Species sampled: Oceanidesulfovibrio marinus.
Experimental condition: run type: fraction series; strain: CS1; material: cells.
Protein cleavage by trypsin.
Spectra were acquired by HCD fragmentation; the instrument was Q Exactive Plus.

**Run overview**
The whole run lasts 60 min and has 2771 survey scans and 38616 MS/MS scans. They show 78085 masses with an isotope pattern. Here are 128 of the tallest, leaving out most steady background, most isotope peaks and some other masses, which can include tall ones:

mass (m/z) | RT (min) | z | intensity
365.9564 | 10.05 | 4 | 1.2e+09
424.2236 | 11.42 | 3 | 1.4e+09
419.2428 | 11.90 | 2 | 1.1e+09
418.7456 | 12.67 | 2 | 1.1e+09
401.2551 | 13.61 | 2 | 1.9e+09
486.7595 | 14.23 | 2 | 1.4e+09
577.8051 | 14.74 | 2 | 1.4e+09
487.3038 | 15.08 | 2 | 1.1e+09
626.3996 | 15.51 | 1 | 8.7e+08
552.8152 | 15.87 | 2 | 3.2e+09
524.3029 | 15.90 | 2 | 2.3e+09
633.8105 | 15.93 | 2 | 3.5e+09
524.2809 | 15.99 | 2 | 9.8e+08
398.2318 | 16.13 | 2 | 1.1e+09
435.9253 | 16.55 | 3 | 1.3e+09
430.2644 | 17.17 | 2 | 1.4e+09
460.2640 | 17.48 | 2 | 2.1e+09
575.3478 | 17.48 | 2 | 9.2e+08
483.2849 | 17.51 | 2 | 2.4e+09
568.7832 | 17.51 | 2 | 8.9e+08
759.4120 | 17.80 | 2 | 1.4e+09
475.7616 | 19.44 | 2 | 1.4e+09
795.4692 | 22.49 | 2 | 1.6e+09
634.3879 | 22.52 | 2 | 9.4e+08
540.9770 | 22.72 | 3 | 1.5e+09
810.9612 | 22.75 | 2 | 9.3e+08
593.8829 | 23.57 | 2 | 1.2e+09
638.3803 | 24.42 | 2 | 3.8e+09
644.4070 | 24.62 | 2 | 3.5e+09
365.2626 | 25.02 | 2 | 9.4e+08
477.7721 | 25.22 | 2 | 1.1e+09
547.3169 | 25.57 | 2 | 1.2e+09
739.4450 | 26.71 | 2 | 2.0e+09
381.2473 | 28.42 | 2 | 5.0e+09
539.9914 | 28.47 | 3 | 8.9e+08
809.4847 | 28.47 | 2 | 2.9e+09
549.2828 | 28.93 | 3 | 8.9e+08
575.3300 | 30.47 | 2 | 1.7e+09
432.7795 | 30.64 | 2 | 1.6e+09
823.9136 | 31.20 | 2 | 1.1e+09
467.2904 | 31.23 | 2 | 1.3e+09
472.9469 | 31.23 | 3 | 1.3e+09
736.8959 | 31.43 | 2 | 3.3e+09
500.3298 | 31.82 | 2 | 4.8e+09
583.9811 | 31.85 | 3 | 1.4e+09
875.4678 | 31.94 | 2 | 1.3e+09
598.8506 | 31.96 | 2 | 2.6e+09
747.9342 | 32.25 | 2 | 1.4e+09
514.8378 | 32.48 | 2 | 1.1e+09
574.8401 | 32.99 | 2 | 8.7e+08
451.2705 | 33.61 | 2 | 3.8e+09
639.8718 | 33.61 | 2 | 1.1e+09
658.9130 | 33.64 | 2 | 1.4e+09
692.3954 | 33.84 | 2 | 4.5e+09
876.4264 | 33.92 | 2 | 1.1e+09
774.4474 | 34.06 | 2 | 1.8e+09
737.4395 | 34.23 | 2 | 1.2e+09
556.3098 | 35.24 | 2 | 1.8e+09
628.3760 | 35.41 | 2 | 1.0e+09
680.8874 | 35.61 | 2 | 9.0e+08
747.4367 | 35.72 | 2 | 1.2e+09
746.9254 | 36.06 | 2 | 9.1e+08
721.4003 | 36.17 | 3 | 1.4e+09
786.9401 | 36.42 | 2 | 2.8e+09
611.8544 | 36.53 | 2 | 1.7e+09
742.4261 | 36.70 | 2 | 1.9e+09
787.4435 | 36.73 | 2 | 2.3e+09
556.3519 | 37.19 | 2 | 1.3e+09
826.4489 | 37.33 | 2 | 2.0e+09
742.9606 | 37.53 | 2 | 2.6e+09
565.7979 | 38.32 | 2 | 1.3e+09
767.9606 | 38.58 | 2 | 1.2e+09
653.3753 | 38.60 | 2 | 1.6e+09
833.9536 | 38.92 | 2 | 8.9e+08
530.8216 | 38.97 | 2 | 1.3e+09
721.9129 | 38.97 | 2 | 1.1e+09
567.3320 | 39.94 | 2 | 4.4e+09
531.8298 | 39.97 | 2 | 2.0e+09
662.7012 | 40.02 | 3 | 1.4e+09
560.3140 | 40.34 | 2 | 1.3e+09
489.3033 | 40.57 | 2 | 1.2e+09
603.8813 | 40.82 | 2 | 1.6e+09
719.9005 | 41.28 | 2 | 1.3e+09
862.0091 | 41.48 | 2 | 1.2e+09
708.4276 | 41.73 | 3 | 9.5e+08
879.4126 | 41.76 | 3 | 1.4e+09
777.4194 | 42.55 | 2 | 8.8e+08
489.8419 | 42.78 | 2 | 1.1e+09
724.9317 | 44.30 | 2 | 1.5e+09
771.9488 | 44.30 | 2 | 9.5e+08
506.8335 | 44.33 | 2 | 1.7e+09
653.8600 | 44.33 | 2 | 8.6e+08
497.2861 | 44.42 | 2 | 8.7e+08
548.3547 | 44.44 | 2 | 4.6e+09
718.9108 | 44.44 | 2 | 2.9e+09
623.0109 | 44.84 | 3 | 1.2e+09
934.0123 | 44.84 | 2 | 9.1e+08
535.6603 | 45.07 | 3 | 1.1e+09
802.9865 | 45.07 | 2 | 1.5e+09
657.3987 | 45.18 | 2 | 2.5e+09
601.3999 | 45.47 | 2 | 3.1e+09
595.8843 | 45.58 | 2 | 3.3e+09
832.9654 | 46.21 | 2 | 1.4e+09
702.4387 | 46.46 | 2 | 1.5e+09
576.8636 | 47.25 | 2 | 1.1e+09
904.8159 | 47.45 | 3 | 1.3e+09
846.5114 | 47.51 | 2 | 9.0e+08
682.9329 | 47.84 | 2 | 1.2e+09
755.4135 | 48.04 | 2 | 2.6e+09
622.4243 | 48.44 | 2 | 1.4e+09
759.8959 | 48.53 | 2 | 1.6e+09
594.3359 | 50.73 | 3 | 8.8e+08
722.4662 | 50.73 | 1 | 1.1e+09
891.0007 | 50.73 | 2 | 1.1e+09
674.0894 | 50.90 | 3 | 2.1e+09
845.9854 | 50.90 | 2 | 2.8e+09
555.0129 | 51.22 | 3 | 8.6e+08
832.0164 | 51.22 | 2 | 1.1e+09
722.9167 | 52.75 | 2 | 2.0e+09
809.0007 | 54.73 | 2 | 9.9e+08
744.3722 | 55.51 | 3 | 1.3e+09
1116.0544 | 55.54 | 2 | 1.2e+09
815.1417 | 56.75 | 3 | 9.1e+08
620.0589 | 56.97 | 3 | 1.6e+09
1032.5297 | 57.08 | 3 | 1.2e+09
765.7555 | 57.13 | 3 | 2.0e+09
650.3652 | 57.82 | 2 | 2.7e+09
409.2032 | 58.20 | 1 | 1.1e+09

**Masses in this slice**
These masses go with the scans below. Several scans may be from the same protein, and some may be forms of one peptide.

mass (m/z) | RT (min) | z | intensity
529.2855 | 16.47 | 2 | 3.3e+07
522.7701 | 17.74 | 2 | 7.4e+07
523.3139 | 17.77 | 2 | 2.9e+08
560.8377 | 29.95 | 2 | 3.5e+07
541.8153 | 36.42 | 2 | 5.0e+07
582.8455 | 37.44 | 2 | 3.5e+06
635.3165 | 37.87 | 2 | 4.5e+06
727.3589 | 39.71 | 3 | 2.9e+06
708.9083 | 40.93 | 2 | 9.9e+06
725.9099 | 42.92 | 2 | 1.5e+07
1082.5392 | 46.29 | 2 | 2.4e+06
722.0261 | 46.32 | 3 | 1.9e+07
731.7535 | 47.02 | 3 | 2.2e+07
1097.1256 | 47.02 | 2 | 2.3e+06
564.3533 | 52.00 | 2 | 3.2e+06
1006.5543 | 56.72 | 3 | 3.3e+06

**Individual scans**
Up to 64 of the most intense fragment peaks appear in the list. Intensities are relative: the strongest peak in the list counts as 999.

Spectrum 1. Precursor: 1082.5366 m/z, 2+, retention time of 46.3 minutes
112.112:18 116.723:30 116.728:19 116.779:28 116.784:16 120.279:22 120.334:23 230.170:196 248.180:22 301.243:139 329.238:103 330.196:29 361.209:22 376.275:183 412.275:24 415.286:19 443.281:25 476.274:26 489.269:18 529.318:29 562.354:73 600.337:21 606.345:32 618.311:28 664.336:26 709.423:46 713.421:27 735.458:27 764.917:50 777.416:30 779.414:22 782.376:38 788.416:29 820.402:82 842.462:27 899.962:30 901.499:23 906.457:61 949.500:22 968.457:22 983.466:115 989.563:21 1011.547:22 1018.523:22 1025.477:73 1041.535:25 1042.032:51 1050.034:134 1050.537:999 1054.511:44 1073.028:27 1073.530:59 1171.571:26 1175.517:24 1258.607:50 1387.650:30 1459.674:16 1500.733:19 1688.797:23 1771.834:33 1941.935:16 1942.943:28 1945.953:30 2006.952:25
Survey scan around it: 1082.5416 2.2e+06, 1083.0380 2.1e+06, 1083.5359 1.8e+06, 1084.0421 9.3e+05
Ion assignments:
mz,ion
376.28,y(1) +K[TMT6plex]
562.35,y(2) +W
709.42,y(3) +F
1011.55,y(6) +SSQ
1171.57,y(7) +C[Carbamidomethyl]
1258.61,y(8) +S
1387.65,y(9) +E
1500.73,y(10) +L
1688.80,y(12) +GM
329.24,b(1) +[TMT6plex]-V
476.27,b(2) +M[Oxidation]
664.34,b(4) +GM
777.42,b(5) +L
906.46,b(6) +E
1771.83,y(13)-64
412.28,b(2)-64
600.34,b(4)-64
713.42,b(5)-64
842.46,b(6)-64
301.24,a(1)
1050.54,precursor-64^2
1073.53,precursor-18^2
230.17,whole tag
Possible sequences:
1. [TMT6plex]-VM[Oxidation]GMLESC[Carbamidomethyl]SSQFWK[TMT6plex]: high, 98%
From: Uncharacterized protein (E8L03_08695, A0ABX6NEG8)

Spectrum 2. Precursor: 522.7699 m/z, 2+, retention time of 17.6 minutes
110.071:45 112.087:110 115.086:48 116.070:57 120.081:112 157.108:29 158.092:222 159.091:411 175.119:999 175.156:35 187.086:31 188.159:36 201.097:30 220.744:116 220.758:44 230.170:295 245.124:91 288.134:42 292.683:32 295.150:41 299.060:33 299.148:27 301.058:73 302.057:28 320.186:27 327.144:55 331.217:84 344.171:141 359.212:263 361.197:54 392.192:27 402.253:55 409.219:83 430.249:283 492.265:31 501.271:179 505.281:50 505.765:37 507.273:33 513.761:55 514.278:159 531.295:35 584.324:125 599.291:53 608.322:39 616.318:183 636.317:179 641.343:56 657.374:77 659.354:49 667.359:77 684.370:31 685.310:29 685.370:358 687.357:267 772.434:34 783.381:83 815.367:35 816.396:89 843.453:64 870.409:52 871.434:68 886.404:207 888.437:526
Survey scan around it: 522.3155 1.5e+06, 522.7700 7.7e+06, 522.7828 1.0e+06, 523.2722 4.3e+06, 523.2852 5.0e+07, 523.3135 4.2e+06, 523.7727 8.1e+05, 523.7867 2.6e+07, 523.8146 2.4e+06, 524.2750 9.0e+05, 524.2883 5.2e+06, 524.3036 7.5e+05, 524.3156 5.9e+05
Ion assignments:
mz,ion
175.12,y(1) +R
409.22,y(3) +FS
507.27,b(3) +[TMT6plex]-GYG
636.32,b(4) +E
783.38,b(5) +F
870.41,b(6) +S
157.11,y(1)-18
158.09,y(1)-17
245.12,y(2)-17
392.19,y(3)-17
608.32,a(4)
513.76,precursor-18^2
112.09,imm(R-17)
120.08,imm(F)
230.17,whole tag
Possible sequences:
1. [TMT6plex]-GYGEFSR: fairly high, 85%
From: Hsp20/alpha crystallin family protein (DQK91_15700, A0A6P1ZHT2)

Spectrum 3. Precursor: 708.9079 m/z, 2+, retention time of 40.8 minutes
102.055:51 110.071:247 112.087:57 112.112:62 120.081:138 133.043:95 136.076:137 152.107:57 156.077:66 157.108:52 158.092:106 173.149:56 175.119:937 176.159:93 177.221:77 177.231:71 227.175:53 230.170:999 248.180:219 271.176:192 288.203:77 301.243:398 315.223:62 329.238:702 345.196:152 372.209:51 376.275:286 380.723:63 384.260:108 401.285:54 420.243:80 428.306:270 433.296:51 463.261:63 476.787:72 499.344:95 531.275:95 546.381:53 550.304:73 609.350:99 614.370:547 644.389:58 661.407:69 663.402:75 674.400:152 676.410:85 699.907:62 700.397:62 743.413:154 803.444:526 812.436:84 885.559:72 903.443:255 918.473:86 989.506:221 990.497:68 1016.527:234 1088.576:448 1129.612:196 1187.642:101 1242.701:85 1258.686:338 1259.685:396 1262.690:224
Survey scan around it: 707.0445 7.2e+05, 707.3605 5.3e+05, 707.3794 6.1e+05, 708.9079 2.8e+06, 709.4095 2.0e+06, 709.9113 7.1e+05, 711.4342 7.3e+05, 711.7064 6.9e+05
Ion assignments:
mz,ion
175.12,y(1) +R
288.20,y(2) +L
401.29,y(3) +L
674.40,y(5) +C[Carbamidomethyl]I
803.44,y(6) +E
918.47,y(7) +D
989.51,y(8) +A
1088.58,y(9) +V
329.24,b(1) +[TMT6plex]-V
428.31,b(2) +V
499.34,b(3) +A
614.37,b(4) +D
743.41,b(5) +E
903.44,b(6) +C[Carbamidomethyl]
1016.53,b(7) +I
1129.61,b(8) +L
1242.70,b(9) +L
157.11,y(1)-18
158.09,y(1)-17
271.18,y(2)-17
384.26,y(3)-17
301.24,a(1)
699.91,precursor-18^2
700.40,precursor-17^2
227.18,internal-IL
102.06,imm(E)
112.09,imm(R-17)
133.04,imm(C(cam))
230.17,whole tag
Possible sequences:
1. [TMT6plex]-VVADEC[Carbamidomethyl]ILLR: high, 99%
From: Amidohydrolase (DQK91_04475, A0A6P1ZLE3)

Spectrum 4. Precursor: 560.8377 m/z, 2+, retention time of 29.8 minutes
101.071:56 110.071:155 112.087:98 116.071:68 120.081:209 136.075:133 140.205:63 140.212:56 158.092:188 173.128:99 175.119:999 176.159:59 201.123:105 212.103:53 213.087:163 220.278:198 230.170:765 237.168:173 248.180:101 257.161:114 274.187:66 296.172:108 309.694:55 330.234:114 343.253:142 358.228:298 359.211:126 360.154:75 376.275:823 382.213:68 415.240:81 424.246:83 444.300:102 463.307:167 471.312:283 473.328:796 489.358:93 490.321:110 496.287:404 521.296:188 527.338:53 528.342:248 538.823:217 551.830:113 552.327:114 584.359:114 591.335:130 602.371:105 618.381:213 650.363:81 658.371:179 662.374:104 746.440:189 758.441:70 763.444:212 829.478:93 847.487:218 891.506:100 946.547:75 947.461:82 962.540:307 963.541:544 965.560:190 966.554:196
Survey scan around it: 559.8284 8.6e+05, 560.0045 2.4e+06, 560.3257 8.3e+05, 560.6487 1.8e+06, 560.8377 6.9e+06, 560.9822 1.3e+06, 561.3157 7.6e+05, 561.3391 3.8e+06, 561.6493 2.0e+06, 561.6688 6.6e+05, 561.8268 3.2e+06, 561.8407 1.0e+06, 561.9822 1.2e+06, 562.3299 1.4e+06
Ion assignments:
mz,ion
175.12,y(1) +R
274.19,y(2) +V
650.36,y(5) +FQT
763.44,y(6) +L
358.23,b(1) +[TMT6plex]-Q
471.31,b(2) +L
618.38,b(3) +F
746.44,b(4) +Q
847.49,b(5) +T
946.55,b(6) +V
158.09,y(1)-17
257.16,y(2)-17
829.48,b(5)-18
330.23,a(1)
551.83,precursor-18^2
552.33,precursor-17^2
101.07,imm(Q)
112.09,imm(R-17)
120.08,imm(F)
230.17,whole tag
Possible sequences:
1. [TMT6plex]-QLFQTVR: high, 99%
From: MEMO1 family protein DQK91_09800 (amrB, A0A6P1ZI51)

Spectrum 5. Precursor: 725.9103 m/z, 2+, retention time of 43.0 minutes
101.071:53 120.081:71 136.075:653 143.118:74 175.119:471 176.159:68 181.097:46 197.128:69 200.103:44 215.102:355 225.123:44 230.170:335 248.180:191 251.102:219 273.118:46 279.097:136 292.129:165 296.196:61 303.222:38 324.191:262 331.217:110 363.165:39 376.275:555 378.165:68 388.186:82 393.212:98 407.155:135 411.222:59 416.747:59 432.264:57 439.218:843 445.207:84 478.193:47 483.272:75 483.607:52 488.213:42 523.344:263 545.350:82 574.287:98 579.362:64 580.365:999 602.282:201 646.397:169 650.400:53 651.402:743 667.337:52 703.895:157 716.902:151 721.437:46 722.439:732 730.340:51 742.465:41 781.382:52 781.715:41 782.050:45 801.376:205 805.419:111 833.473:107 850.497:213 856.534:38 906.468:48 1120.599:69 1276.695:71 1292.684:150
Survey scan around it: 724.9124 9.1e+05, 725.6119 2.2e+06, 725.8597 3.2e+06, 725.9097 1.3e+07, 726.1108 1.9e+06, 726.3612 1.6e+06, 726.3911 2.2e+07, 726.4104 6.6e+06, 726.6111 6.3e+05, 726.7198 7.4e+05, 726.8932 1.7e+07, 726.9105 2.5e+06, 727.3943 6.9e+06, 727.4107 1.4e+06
Ion assignments:
mz,ion
175.12,y(1) +R
805.42,y(7)
906.47,y(8) +T
1120.60,y(10) +TL
331.22,b(1) +[TMT6plex]-T
432.26,b(2) +T
545.35,b(3) +L
646.40,b(4) +T
856.53,b(6) +PL
1276.70,b(10)
273.12,y(2)-17
303.22,a(1)
716.90,precursor-18^2
120.08,imm(F)
230.17,whole tag
Possible sequences:
1. [TMT6plex]-TTLTPLSAFDR: fairly high, 90%
From: Hsp20/alpha crystallin family protein (DQK91_15700, A0A6P1ZHT2)

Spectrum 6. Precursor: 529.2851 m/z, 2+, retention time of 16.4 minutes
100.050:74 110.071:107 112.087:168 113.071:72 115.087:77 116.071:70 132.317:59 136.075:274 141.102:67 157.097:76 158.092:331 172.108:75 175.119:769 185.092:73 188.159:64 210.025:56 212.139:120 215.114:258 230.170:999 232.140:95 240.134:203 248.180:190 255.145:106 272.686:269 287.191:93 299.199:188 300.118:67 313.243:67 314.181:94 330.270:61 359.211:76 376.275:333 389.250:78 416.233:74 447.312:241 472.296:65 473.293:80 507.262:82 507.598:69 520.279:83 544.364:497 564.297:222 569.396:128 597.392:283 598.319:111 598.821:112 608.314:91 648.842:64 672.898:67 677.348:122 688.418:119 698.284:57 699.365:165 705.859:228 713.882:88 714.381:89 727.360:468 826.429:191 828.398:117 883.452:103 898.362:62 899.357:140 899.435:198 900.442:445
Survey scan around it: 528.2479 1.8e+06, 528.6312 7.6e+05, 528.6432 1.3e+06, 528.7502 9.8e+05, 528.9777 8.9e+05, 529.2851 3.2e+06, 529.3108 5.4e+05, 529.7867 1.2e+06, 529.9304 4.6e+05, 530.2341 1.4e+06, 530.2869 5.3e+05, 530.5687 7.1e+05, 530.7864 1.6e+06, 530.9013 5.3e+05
Ion assignments:
mz,ion
175.12,y(1) +R
232.14,y(2) +G
608.31,y(6)
287.19,b(1) +[TMT6plex]-G
564.30,b(4) +YGG
727.36,b(5) +Y
826.43,b(6) +V
883.45,b(7) +G
158.09,y(1)-17
215.11,y(2)-17
314.18,y(3)-17
699.37,a(5)
520.28,precursor-18^2
112.09,imm(R-17)
136.08,imm(Y)
230.17,whole tag
Possible sequences:
1. [TMT6plex]-GYGGYVGR: high, 99%
From: Integration host factor subunit beta (DQK91_20845, A0A6P1ZEJ2)

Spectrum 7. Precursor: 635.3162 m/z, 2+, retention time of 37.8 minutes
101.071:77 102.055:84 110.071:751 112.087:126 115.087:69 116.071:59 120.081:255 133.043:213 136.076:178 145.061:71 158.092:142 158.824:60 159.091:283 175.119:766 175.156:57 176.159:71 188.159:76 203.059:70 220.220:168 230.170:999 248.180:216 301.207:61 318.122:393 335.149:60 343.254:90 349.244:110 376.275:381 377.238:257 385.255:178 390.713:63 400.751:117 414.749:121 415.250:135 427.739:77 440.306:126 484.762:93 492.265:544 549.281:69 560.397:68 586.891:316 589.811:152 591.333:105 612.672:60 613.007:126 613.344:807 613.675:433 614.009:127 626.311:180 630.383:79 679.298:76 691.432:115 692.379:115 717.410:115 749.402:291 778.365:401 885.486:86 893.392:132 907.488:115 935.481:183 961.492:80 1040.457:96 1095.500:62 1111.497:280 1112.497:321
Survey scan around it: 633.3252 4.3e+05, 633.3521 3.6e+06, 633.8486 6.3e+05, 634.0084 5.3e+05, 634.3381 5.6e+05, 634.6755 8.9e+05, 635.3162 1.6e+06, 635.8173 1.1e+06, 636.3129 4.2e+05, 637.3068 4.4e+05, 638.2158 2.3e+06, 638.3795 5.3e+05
Ion assignments:
mz,ion
175.12,y(1) +R
335.15,y(2) +C[Carbamidomethyl]
679.30,y(5) +TGW
778.37,y(6) +V
893.39,y(7) +D
377.24,b(1) +[TMT6plex]-F
492.27,b(2) +D
591.33,b(3) +V
692.38,b(4) +T
749.40,b(5) +G
935.48,b(6) +W
158.09,y(1)-17
318.12,y(2)-17
349.24,a(1)
907.49,a(6)
626.31,precursor-18^2
112.09,imm(R-17)
120.08,imm(F)
133.04,imm(C(cam))
159.09,imm(W)
230.17,whole tag
Possible sequences:
1. [TMT6plex]-FDVTGWC[Carbamidomethyl]R: high, 99%
From: SnoaL-like domain-containing protein (E8L03_19715, A0ABX6NK71)

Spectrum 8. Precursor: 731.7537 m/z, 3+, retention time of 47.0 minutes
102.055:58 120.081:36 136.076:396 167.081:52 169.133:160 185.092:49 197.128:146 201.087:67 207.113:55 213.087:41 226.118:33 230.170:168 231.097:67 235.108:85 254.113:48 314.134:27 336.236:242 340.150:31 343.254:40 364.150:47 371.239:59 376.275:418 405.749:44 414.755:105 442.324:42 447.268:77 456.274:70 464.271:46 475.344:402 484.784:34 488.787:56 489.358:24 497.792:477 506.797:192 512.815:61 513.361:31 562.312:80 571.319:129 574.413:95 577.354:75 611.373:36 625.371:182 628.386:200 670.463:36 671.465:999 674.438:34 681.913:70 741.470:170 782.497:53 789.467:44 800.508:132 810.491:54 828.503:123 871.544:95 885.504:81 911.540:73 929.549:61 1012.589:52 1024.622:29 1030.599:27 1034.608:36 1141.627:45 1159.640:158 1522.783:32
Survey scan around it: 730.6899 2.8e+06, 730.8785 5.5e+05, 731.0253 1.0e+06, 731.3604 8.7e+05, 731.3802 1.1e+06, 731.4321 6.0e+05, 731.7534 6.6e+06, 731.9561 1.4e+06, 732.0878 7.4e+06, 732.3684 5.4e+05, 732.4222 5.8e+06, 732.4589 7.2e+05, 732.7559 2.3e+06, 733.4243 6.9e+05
Ion assignments:
mz,ion
376.28,y(1) +K[TMT6plex]
475.34,y(2) +V
574.41,y(3) +V
671.47,y(4) +P
336.24,y(4)^2
800.51,y(5) +E
871.54,y(6) +A
1034.61,y(7) +Y
343.25,b(1) +[TMT6plex]-I
442.32,b(2) +V
513.36,b(3) +A
628.39,b(4) +D
741.47,b(5) +L
828.50,b(6) +S
929.55,b(7) +T
1030.60,b(8) +T
1159.64,b(9) +E
1522.78,b(12) +YAE
782.50,y(5)-18
810.49,b(6)-18
911.54,b(7)-18
1012.59,b(8)-18
1141.63,b(9)-18
169.13,internal-PV-28
197.13,internal-PV
201.09,internal-AE
207.11,internal-YA-28
213.09,internal-TE-18
231.10,internal-TE
235.11,internal-YA
364.15,internal-EYA
102.06,imm(E)
136.08,imm(Y)
230.17,whole tag
Possible sequences:
1. [TMT6plex]-IVADLSTTEYAEPVVK[TMT6plex]: high, 99%
From: AMIN domain-containing protein (DQK91_19250, A0A6P1ZC36)

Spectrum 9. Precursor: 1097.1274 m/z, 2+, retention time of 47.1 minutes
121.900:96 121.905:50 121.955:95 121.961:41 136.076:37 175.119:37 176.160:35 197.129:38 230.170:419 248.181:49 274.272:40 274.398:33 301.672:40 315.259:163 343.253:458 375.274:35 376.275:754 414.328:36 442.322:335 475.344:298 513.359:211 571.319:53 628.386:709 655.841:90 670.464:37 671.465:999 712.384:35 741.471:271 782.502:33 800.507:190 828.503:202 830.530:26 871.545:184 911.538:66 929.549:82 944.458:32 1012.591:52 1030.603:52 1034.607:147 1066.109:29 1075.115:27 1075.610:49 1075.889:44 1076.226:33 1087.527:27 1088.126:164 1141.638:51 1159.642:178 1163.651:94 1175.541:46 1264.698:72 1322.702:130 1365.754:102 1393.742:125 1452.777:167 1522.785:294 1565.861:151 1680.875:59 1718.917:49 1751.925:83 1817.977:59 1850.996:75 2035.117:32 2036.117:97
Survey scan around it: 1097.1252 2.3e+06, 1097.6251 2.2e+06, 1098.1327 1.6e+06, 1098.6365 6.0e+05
The same neutral mass as scan 8, in a different charge state and at about the same time. Shared peaks include scan 8's b(9), b(12), y(1), y(2), y(4), y(5), y(6) and y(7).
Ion assignments:
mz,ion
376.28,y(1) +K[TMT6plex]
475.34,y(2) +V
671.47,y(4) +PV
800.51,y(5) +E
871.55,y(6) +A
1034.61,y(7) +Y
1163.65,y(8) +E
1264.70,y(9) +T
1365.75,y(10) +T
1452.78,y(11) +S
1565.86,y(12) +L
1680.88,y(13) +D
1751.93,y(14) +A
1851.00,y(15) +V
343.25,b(1) +[TMT6plex]-I
442.32,b(2) +V
513.36,b(3) +A
628.39,b(4) +D
741.47,b(5) +L
828.50,b(6) +S
929.55,b(7) +T
1030.60,b(8) +T
1159.64,b(9) +E
1322.70,b(10) +Y
1393.74,b(11) +A
1522.79,b(12) +E
1718.92,b(14) +PV
1817.98,b(15) +V
782.50,y(5)-18
911.54,b(7)-18
1012.59,b(8)-18
1141.64,b(9)-18
315.26,a(1)
414.33,a(2)
1088.13,precursor-18^2
197.13,internal-PV
136.08,imm(Y)
230.17,whole tag
Possible sequences:
1. [TMT6plex]-IVADLSTTEYAEPVVK[TMT6plex]: high, 99%
From: AMIN domain-containing protein (DQK91_19250, A0A6P1ZC36)

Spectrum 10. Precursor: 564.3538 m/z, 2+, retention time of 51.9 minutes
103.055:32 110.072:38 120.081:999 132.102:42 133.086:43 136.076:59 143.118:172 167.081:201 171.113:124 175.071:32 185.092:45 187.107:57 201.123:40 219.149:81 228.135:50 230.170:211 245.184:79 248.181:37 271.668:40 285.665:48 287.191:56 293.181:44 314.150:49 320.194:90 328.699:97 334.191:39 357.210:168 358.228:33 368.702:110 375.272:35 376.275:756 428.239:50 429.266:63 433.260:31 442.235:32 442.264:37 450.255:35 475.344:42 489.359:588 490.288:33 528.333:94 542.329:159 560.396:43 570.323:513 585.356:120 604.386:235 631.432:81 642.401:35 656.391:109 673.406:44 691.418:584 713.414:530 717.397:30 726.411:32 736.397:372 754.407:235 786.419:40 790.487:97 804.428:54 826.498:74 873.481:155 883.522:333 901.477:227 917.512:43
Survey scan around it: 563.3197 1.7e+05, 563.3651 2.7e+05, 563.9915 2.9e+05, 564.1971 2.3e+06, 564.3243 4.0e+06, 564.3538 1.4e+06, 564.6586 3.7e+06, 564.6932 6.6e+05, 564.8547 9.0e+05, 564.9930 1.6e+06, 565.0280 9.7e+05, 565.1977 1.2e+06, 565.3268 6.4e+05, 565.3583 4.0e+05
Ion assignments:
mz,ion
132.10,y(1) +L
245.18,y(2) +L
287.19,b(1) +[TMT6plex]-G
358.23,b(2) +A
429.27,b(3) +A
528.33,b(4) +V
585.36,b(5) +G
656.39,b(6) +A
713.41,b(7) +G
826.50,b(8) +L
883.52,b(9) +G
230.17,whole tag
Possible sequences:
1. [TMT6plex]-GAAVGAGLGLL: high, 99%
From: Uncharacterized protein (E8L03_08695, A0ABX6NEG8)

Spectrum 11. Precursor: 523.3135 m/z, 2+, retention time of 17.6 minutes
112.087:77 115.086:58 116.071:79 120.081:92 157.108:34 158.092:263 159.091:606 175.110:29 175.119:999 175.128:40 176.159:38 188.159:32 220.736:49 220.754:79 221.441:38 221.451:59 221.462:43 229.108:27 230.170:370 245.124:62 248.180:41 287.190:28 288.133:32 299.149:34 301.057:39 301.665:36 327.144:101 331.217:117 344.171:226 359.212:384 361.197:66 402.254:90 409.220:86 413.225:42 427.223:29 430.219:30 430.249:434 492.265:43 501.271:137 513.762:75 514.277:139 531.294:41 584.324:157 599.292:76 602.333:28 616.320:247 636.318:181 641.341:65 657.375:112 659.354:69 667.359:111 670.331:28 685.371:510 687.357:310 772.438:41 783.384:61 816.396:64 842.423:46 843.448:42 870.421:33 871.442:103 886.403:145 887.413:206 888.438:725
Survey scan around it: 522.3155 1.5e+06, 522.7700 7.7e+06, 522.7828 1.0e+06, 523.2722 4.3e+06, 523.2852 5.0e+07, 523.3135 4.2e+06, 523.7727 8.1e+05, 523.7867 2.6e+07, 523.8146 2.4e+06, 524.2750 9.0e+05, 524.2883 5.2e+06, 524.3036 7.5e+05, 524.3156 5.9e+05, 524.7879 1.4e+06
Ion assignments:
mz,ion
175.12,y(1) +R
331.22,b(1) +[TMT6plex]-T
402.25,b(2) +A
531.29,b(3) +E
659.35,b(4) +Q
772.44,b(5) +L
157.11,y(1)-18
158.09,y(1)-17
641.34,b(4)-18
112.09,imm(R-17)
230.17,whole tag
Possible sequences:
1. [TMT6plex]-TAEQLVR: high, 98%
From: SnoaL-like domain-containing protein (E8L03_19715, A0ABX6NK71)
Likely interfering peptide: [TMT6plex]-GYGEFSR [z=2] - y(3) 409.22, b(4) 636.32, b(5) 783.38, b(6) 870.42

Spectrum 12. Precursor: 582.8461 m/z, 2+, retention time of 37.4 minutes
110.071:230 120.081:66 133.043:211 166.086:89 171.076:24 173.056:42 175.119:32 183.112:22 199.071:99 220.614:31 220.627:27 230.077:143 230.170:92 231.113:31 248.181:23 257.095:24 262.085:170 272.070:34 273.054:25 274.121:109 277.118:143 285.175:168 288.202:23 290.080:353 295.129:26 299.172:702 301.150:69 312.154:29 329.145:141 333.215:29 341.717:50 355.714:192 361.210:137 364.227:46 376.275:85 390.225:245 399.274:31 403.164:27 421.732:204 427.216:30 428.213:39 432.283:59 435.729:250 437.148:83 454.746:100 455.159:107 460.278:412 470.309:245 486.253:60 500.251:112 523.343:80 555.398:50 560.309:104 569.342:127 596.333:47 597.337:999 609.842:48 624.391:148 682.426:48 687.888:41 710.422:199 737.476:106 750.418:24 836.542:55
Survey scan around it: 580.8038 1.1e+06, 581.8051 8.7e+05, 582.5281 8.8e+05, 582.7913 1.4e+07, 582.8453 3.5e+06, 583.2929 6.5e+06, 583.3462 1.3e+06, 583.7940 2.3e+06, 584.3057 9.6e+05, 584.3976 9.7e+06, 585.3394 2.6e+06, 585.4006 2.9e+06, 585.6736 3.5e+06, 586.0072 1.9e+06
Ion assignments:
mz,ion
376.28,y(1) +K[TMT6plex]
523.34,y(2) +F
624.39,y(3) +T
737.48,y(4) +I
836.54,y(5) +V
173.06,b(2) +DG
230.08,b(3) +G
329.15,b(4) +V
428.21,b(5) +V
301.15,a(4)
120.08,imm(F)
230.17,whole tag
Possible sequences:
1. DGGVVITFK[TMT6plex]: fairly high, 90%
From: AMIN domain-containing protein (DQK91_19250, A0A6P1ZC36)

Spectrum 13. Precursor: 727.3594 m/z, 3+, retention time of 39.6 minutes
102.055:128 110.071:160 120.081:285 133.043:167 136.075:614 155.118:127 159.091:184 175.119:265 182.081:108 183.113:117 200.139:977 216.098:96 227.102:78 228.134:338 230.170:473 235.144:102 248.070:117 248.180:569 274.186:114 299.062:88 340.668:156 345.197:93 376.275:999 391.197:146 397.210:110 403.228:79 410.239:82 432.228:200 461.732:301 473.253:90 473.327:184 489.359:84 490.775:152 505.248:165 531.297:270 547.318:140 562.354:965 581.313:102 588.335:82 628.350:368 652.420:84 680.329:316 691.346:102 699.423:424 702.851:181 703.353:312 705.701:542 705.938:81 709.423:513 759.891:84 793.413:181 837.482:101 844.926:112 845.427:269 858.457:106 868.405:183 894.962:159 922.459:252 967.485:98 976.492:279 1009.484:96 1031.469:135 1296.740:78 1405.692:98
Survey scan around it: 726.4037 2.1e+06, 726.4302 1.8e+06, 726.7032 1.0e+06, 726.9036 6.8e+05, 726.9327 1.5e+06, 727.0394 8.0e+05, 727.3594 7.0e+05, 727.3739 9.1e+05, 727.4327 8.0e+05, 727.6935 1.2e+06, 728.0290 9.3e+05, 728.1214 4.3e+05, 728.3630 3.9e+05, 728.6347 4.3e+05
Compared with scan 1, this peptide measures about 16.00 Da heavier. Shared peaks include that scan's y(1), y(2) and y(3). Shifted by that mass: scan 1's b(4) to 680.33, b(5) to 793.41, b(6) to 922.46.
Ion assignments:
mz,ion
376.28,y(1) +K[TMT6plex]
562.35,y(2) +W
709.42,y(3) +F
837.48,y(4) +Q
680.33,b(4)
793.41,b(5) +L
922.46,b(6) +E
1009.48,b(7) +S
858.46,b(6)-64
102.06,imm(E)
120.08,imm(F)
133.04,imm(C(cam))
159.09,imm(W)
230.17,whole tag
Possible sequences:
1. [TMT6plex]-VM[Oxidation]GM[Oxidation]LESC[Carbamidomethyl]SSQFWK[TMT6plex]: high, 99%
From: Uncharacterized protein (E8L03_08695, A0ABX6NEG8)

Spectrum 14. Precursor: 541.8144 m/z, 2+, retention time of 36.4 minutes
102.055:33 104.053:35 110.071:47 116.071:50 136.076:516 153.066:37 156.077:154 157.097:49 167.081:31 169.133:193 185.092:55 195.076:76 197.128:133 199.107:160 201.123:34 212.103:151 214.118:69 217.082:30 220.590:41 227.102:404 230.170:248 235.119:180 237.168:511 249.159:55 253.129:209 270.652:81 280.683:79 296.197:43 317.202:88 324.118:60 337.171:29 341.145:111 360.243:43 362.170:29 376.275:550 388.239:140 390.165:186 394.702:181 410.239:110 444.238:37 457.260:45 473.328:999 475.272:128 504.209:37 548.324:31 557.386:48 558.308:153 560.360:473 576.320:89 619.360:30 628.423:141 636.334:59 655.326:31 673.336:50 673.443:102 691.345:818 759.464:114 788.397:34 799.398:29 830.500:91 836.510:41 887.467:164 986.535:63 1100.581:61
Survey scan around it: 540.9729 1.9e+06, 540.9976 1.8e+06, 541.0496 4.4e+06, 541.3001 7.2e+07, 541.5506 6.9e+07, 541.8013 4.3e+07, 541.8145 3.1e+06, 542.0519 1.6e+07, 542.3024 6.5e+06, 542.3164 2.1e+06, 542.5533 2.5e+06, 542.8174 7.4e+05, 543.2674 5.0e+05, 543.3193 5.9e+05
Ion assignments:
mz,ion
156.08,y(1) +H
253.13,y(2) +P
557.39,b(3) +[TMT6plex]-TIL
628.42,b(4) +A
759.46,b(5) +M
830.50,b(6) +A
235.12,y(2)-18
104.05,imm(M)
110.07,imm(H)
230.17,whole tag
Possible sequences:
1. [TMT6plex]-TILAMAPH: medium, 75%
From: MEMO1 family protein DQK91_09800 (amrB, A0A6P1ZI51), if the peptide is right

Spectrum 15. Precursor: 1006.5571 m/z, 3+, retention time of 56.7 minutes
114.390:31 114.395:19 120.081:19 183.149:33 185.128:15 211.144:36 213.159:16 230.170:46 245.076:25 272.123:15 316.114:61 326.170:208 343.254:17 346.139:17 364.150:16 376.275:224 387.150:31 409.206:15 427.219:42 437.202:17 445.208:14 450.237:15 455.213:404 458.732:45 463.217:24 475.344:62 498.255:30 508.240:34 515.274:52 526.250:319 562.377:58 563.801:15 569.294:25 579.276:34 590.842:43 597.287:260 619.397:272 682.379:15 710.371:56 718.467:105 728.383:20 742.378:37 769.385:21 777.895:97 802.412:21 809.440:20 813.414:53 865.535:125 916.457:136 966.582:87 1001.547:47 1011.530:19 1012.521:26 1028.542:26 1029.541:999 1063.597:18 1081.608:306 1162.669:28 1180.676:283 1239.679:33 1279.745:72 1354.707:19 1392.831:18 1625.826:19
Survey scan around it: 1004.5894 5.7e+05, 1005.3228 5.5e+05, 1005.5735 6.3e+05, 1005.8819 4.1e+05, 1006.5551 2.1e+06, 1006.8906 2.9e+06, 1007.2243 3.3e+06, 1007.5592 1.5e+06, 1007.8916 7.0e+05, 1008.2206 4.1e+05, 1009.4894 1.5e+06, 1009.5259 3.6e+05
Ion assignments:
mz,ion
376.28,y(1) +K[TMT6plex]
475.34,y(2) +V
562.38,y(3) +S
619.40,y(4) +G
718.47,y(5) +V
865.54,y(6) +F
966.58,y(7) +T
1081.61,y(8) +N[Deamidated]
1180.68,y(9) +V
590.84,y(9)^2
1279.75,y(10) +V
1392.83,y(11) +L
343.25,b(1) +[TMT6plex]-L
802.41,b(5)
916.46,b(6) +N
1029.54,b(7) +I
1239.68,b(9) +PL
1354.71,b(10) +D
1625.83,b(13) +EAA
1063.60,y(8)-18
1162.67,y(9)-18
1011.53,b(7)-18
1012.52,b(7)-17
1001.55,a(7)
183.15,internal-IP-28
185.13,internal-AL
211.14,internal-IP
213.16,internal-LV
245.08,internal-DE
272.12,internal-EAA
316.11,internal-DEA
326.17,internal-PLD
346.14,internal-N[Deamidated]TF-18
364.15,internal-N[Deamidated]TF
387.15,internal-DEAA
455.21,internal-PLDE
463.22,internal-VN[Deamidated]TF
526.25,internal-PLDEA
597.29,internal-PLDEAA
120.08,imm(F)
230.17,whole tag
Possible sequences:
1. [TMT6plex]-LSEENNIPLDEAALVVN[Deamidated]TFVGSVK[TMT6plex]: high, 99%
From: Integration host factor subunit beta (DQK91_20845, A0A6P1ZEJ2)

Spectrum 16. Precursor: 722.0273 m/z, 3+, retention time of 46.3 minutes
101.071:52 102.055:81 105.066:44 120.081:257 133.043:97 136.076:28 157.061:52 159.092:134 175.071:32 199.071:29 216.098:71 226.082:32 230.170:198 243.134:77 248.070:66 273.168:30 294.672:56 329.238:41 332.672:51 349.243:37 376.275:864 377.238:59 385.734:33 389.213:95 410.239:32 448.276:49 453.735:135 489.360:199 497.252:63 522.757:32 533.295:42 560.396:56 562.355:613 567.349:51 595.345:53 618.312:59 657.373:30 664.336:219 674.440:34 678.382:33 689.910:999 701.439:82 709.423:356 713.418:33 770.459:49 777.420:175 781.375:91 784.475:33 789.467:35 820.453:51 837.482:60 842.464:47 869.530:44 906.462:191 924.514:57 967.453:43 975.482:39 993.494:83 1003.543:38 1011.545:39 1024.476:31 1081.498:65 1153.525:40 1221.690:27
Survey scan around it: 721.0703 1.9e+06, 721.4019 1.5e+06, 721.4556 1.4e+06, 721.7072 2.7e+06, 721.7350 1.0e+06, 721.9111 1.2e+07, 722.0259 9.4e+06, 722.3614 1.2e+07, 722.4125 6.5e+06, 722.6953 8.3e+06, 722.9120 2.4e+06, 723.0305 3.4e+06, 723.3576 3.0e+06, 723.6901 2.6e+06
Same neutral mass as scan 1, at another charge and at about the same time. Recurring here: that scan's b(1), b(4), b(5), b(6), y(1), y(2), y(3) and y(6).
Ion assignments:
mz,ion
376.28,y(1) +K[TMT6plex]
562.36,y(2) +W
709.42,y(3) +F
837.48,y(4) +Q
924.51,y(5) +S
1011.55,y(6) +S
329.24,b(1) +[TMT6plex]-V
533.30,b(3) +M[Oxidation]G
664.34,b(4) +M
777.42,b(5) +L
906.46,b(6) +E
993.49,b(7) +S
1153.53,b(8) +C[Carbamidomethyl]
273.17,y(2)-17^2
820.45,y(4)-17
713.42,b(5)-64
842.46,b(6)-64
975.48,b(7)-18
448.28,a(2)
157.06,internal-SS-18
175.07,internal-SS
216.10,internal-SQ
243.13,internal-LE
248.07,internal-SC[Carbamidomethyl]
101.07,imm(Q)
102.06,imm(E)
120.08,imm(F)
133.04,imm(C(cam))
159.09,imm(W)
230.17,whole tag
Possible sequences:
1. [TMT6plex]-VM[Oxidation]GMLESC[Carbamidomethyl]SSQFWK[TMT6plex]: fairly high, 95%
From: Uncharacterized protein (E8L03_08695, A0ABX6NEG8)

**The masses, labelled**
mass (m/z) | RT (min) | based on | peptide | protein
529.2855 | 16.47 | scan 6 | [TMT6plex]-GYGGYVGR | Integration host factor subunit beta (A0A6P1ZEJ2)
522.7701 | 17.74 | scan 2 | [TMT6plex]-GYGEFSR | Hsp20/alpha crystallin family protein (A0A6P1ZHT2)
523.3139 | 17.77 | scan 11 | [TMT6plex]-TAEQLVR | SnoaL-like domain-containing protein (A0ABX6NK71)
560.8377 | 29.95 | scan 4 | [TMT6plex]-QLFQTVR | amrB
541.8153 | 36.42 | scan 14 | [TMT6plex]-TILAMAPH (uncertain) | amrB, if the peptide is right
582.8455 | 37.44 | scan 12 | DGGVVITFK[TMT6plex] | AMIN domain-containing protein (A0A6P1ZC36)
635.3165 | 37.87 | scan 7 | [TMT6plex]-FDVTGWC[Carbamidomethyl]R | SnoaL-like domain-containing protein (A0ABX6NK71)
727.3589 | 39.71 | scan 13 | [TMT6plex]-VM[Oxidation]GM[Oxidation]LESC[Carbamidomethyl]SSQFWK[TMT6plex] | Uncharacterized protein (A0ABX6NEG8)
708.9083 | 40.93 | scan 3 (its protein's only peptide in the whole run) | [TMT6plex]-VVADEC[Carbamidomethyl]ILLR | Amidohydrolase (A0A6P1ZLE3) (rests on one peptide)
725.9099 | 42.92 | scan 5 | [TMT6plex]-TTLTPLSAFDR | Hsp20/alpha crystallin family protein (A0A6P1ZHT2)
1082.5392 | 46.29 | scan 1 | [TMT6plex]-VM[Oxidation]GMLESC[Carbamidomethyl]SSQFWK[TMT6plex] | Uncharacterized protein (A0ABX6NEG8)
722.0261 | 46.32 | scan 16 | [TMT6plex]-VM[Oxidation]GMLESC[Carbamidomethyl]SSQFWK[TMT6plex] | Uncharacterized protein (A0ABX6NEG8)
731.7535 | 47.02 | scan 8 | [TMT6plex]-IVADLSTTEYAEPVVK[TMT6plex] | AMIN domain-containing protein (A0A6P1ZC36)
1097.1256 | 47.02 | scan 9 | [TMT6plex]-IVADLSTTEYAEPVVK[TMT6plex] | AMIN domain-containing protein (A0A6P1ZC36)
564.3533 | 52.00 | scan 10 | [TMT6plex]-GAAVGAGLGLL | Uncharacterized protein (A0ABX6NEG8)
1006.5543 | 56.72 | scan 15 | [TMT6plex]-LSEENNIPLDEAALVVN[Deamidated]TFVGSVK[TMT6plex] | Integration host factor subunit beta (A0A6P1ZEJ2)

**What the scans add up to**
- Scans 1, 10, 13 and 16: 2 peptides of Uncharacterized protein (E8L03_08695, A0ABX6NEG8). These scans cover residues 301-325 of its 354 residues.
- Scans 2 and 5: 2 peptides of Hsp20/alpha crystallin family protein (DQK91_15700, A0A6P1ZHT2). These scans cover residues 2-12 and 97-103 of its 142 residues.
- Scans 6 and 15: 2 peptides of Integration host factor subunit beta (DQK91_20845, A0A6P1ZEJ2). These scans cover residues 10-33 and 54-61 of its 91 residues.
- Scans 7 and 11: 2 peptides of SnoaL-like domain-containing protein (E8L03_19715, A0ABX6NK71). These scans cover residues 74-80 and 90-97 of its 154 residues.
- Scans 8, 9 and 12: 2 peptides of AMIN domain-containing protein (DQK91_19250, A0A6P1ZC36). These scans cover residues 199-207 and 263-278 of its 292 residues.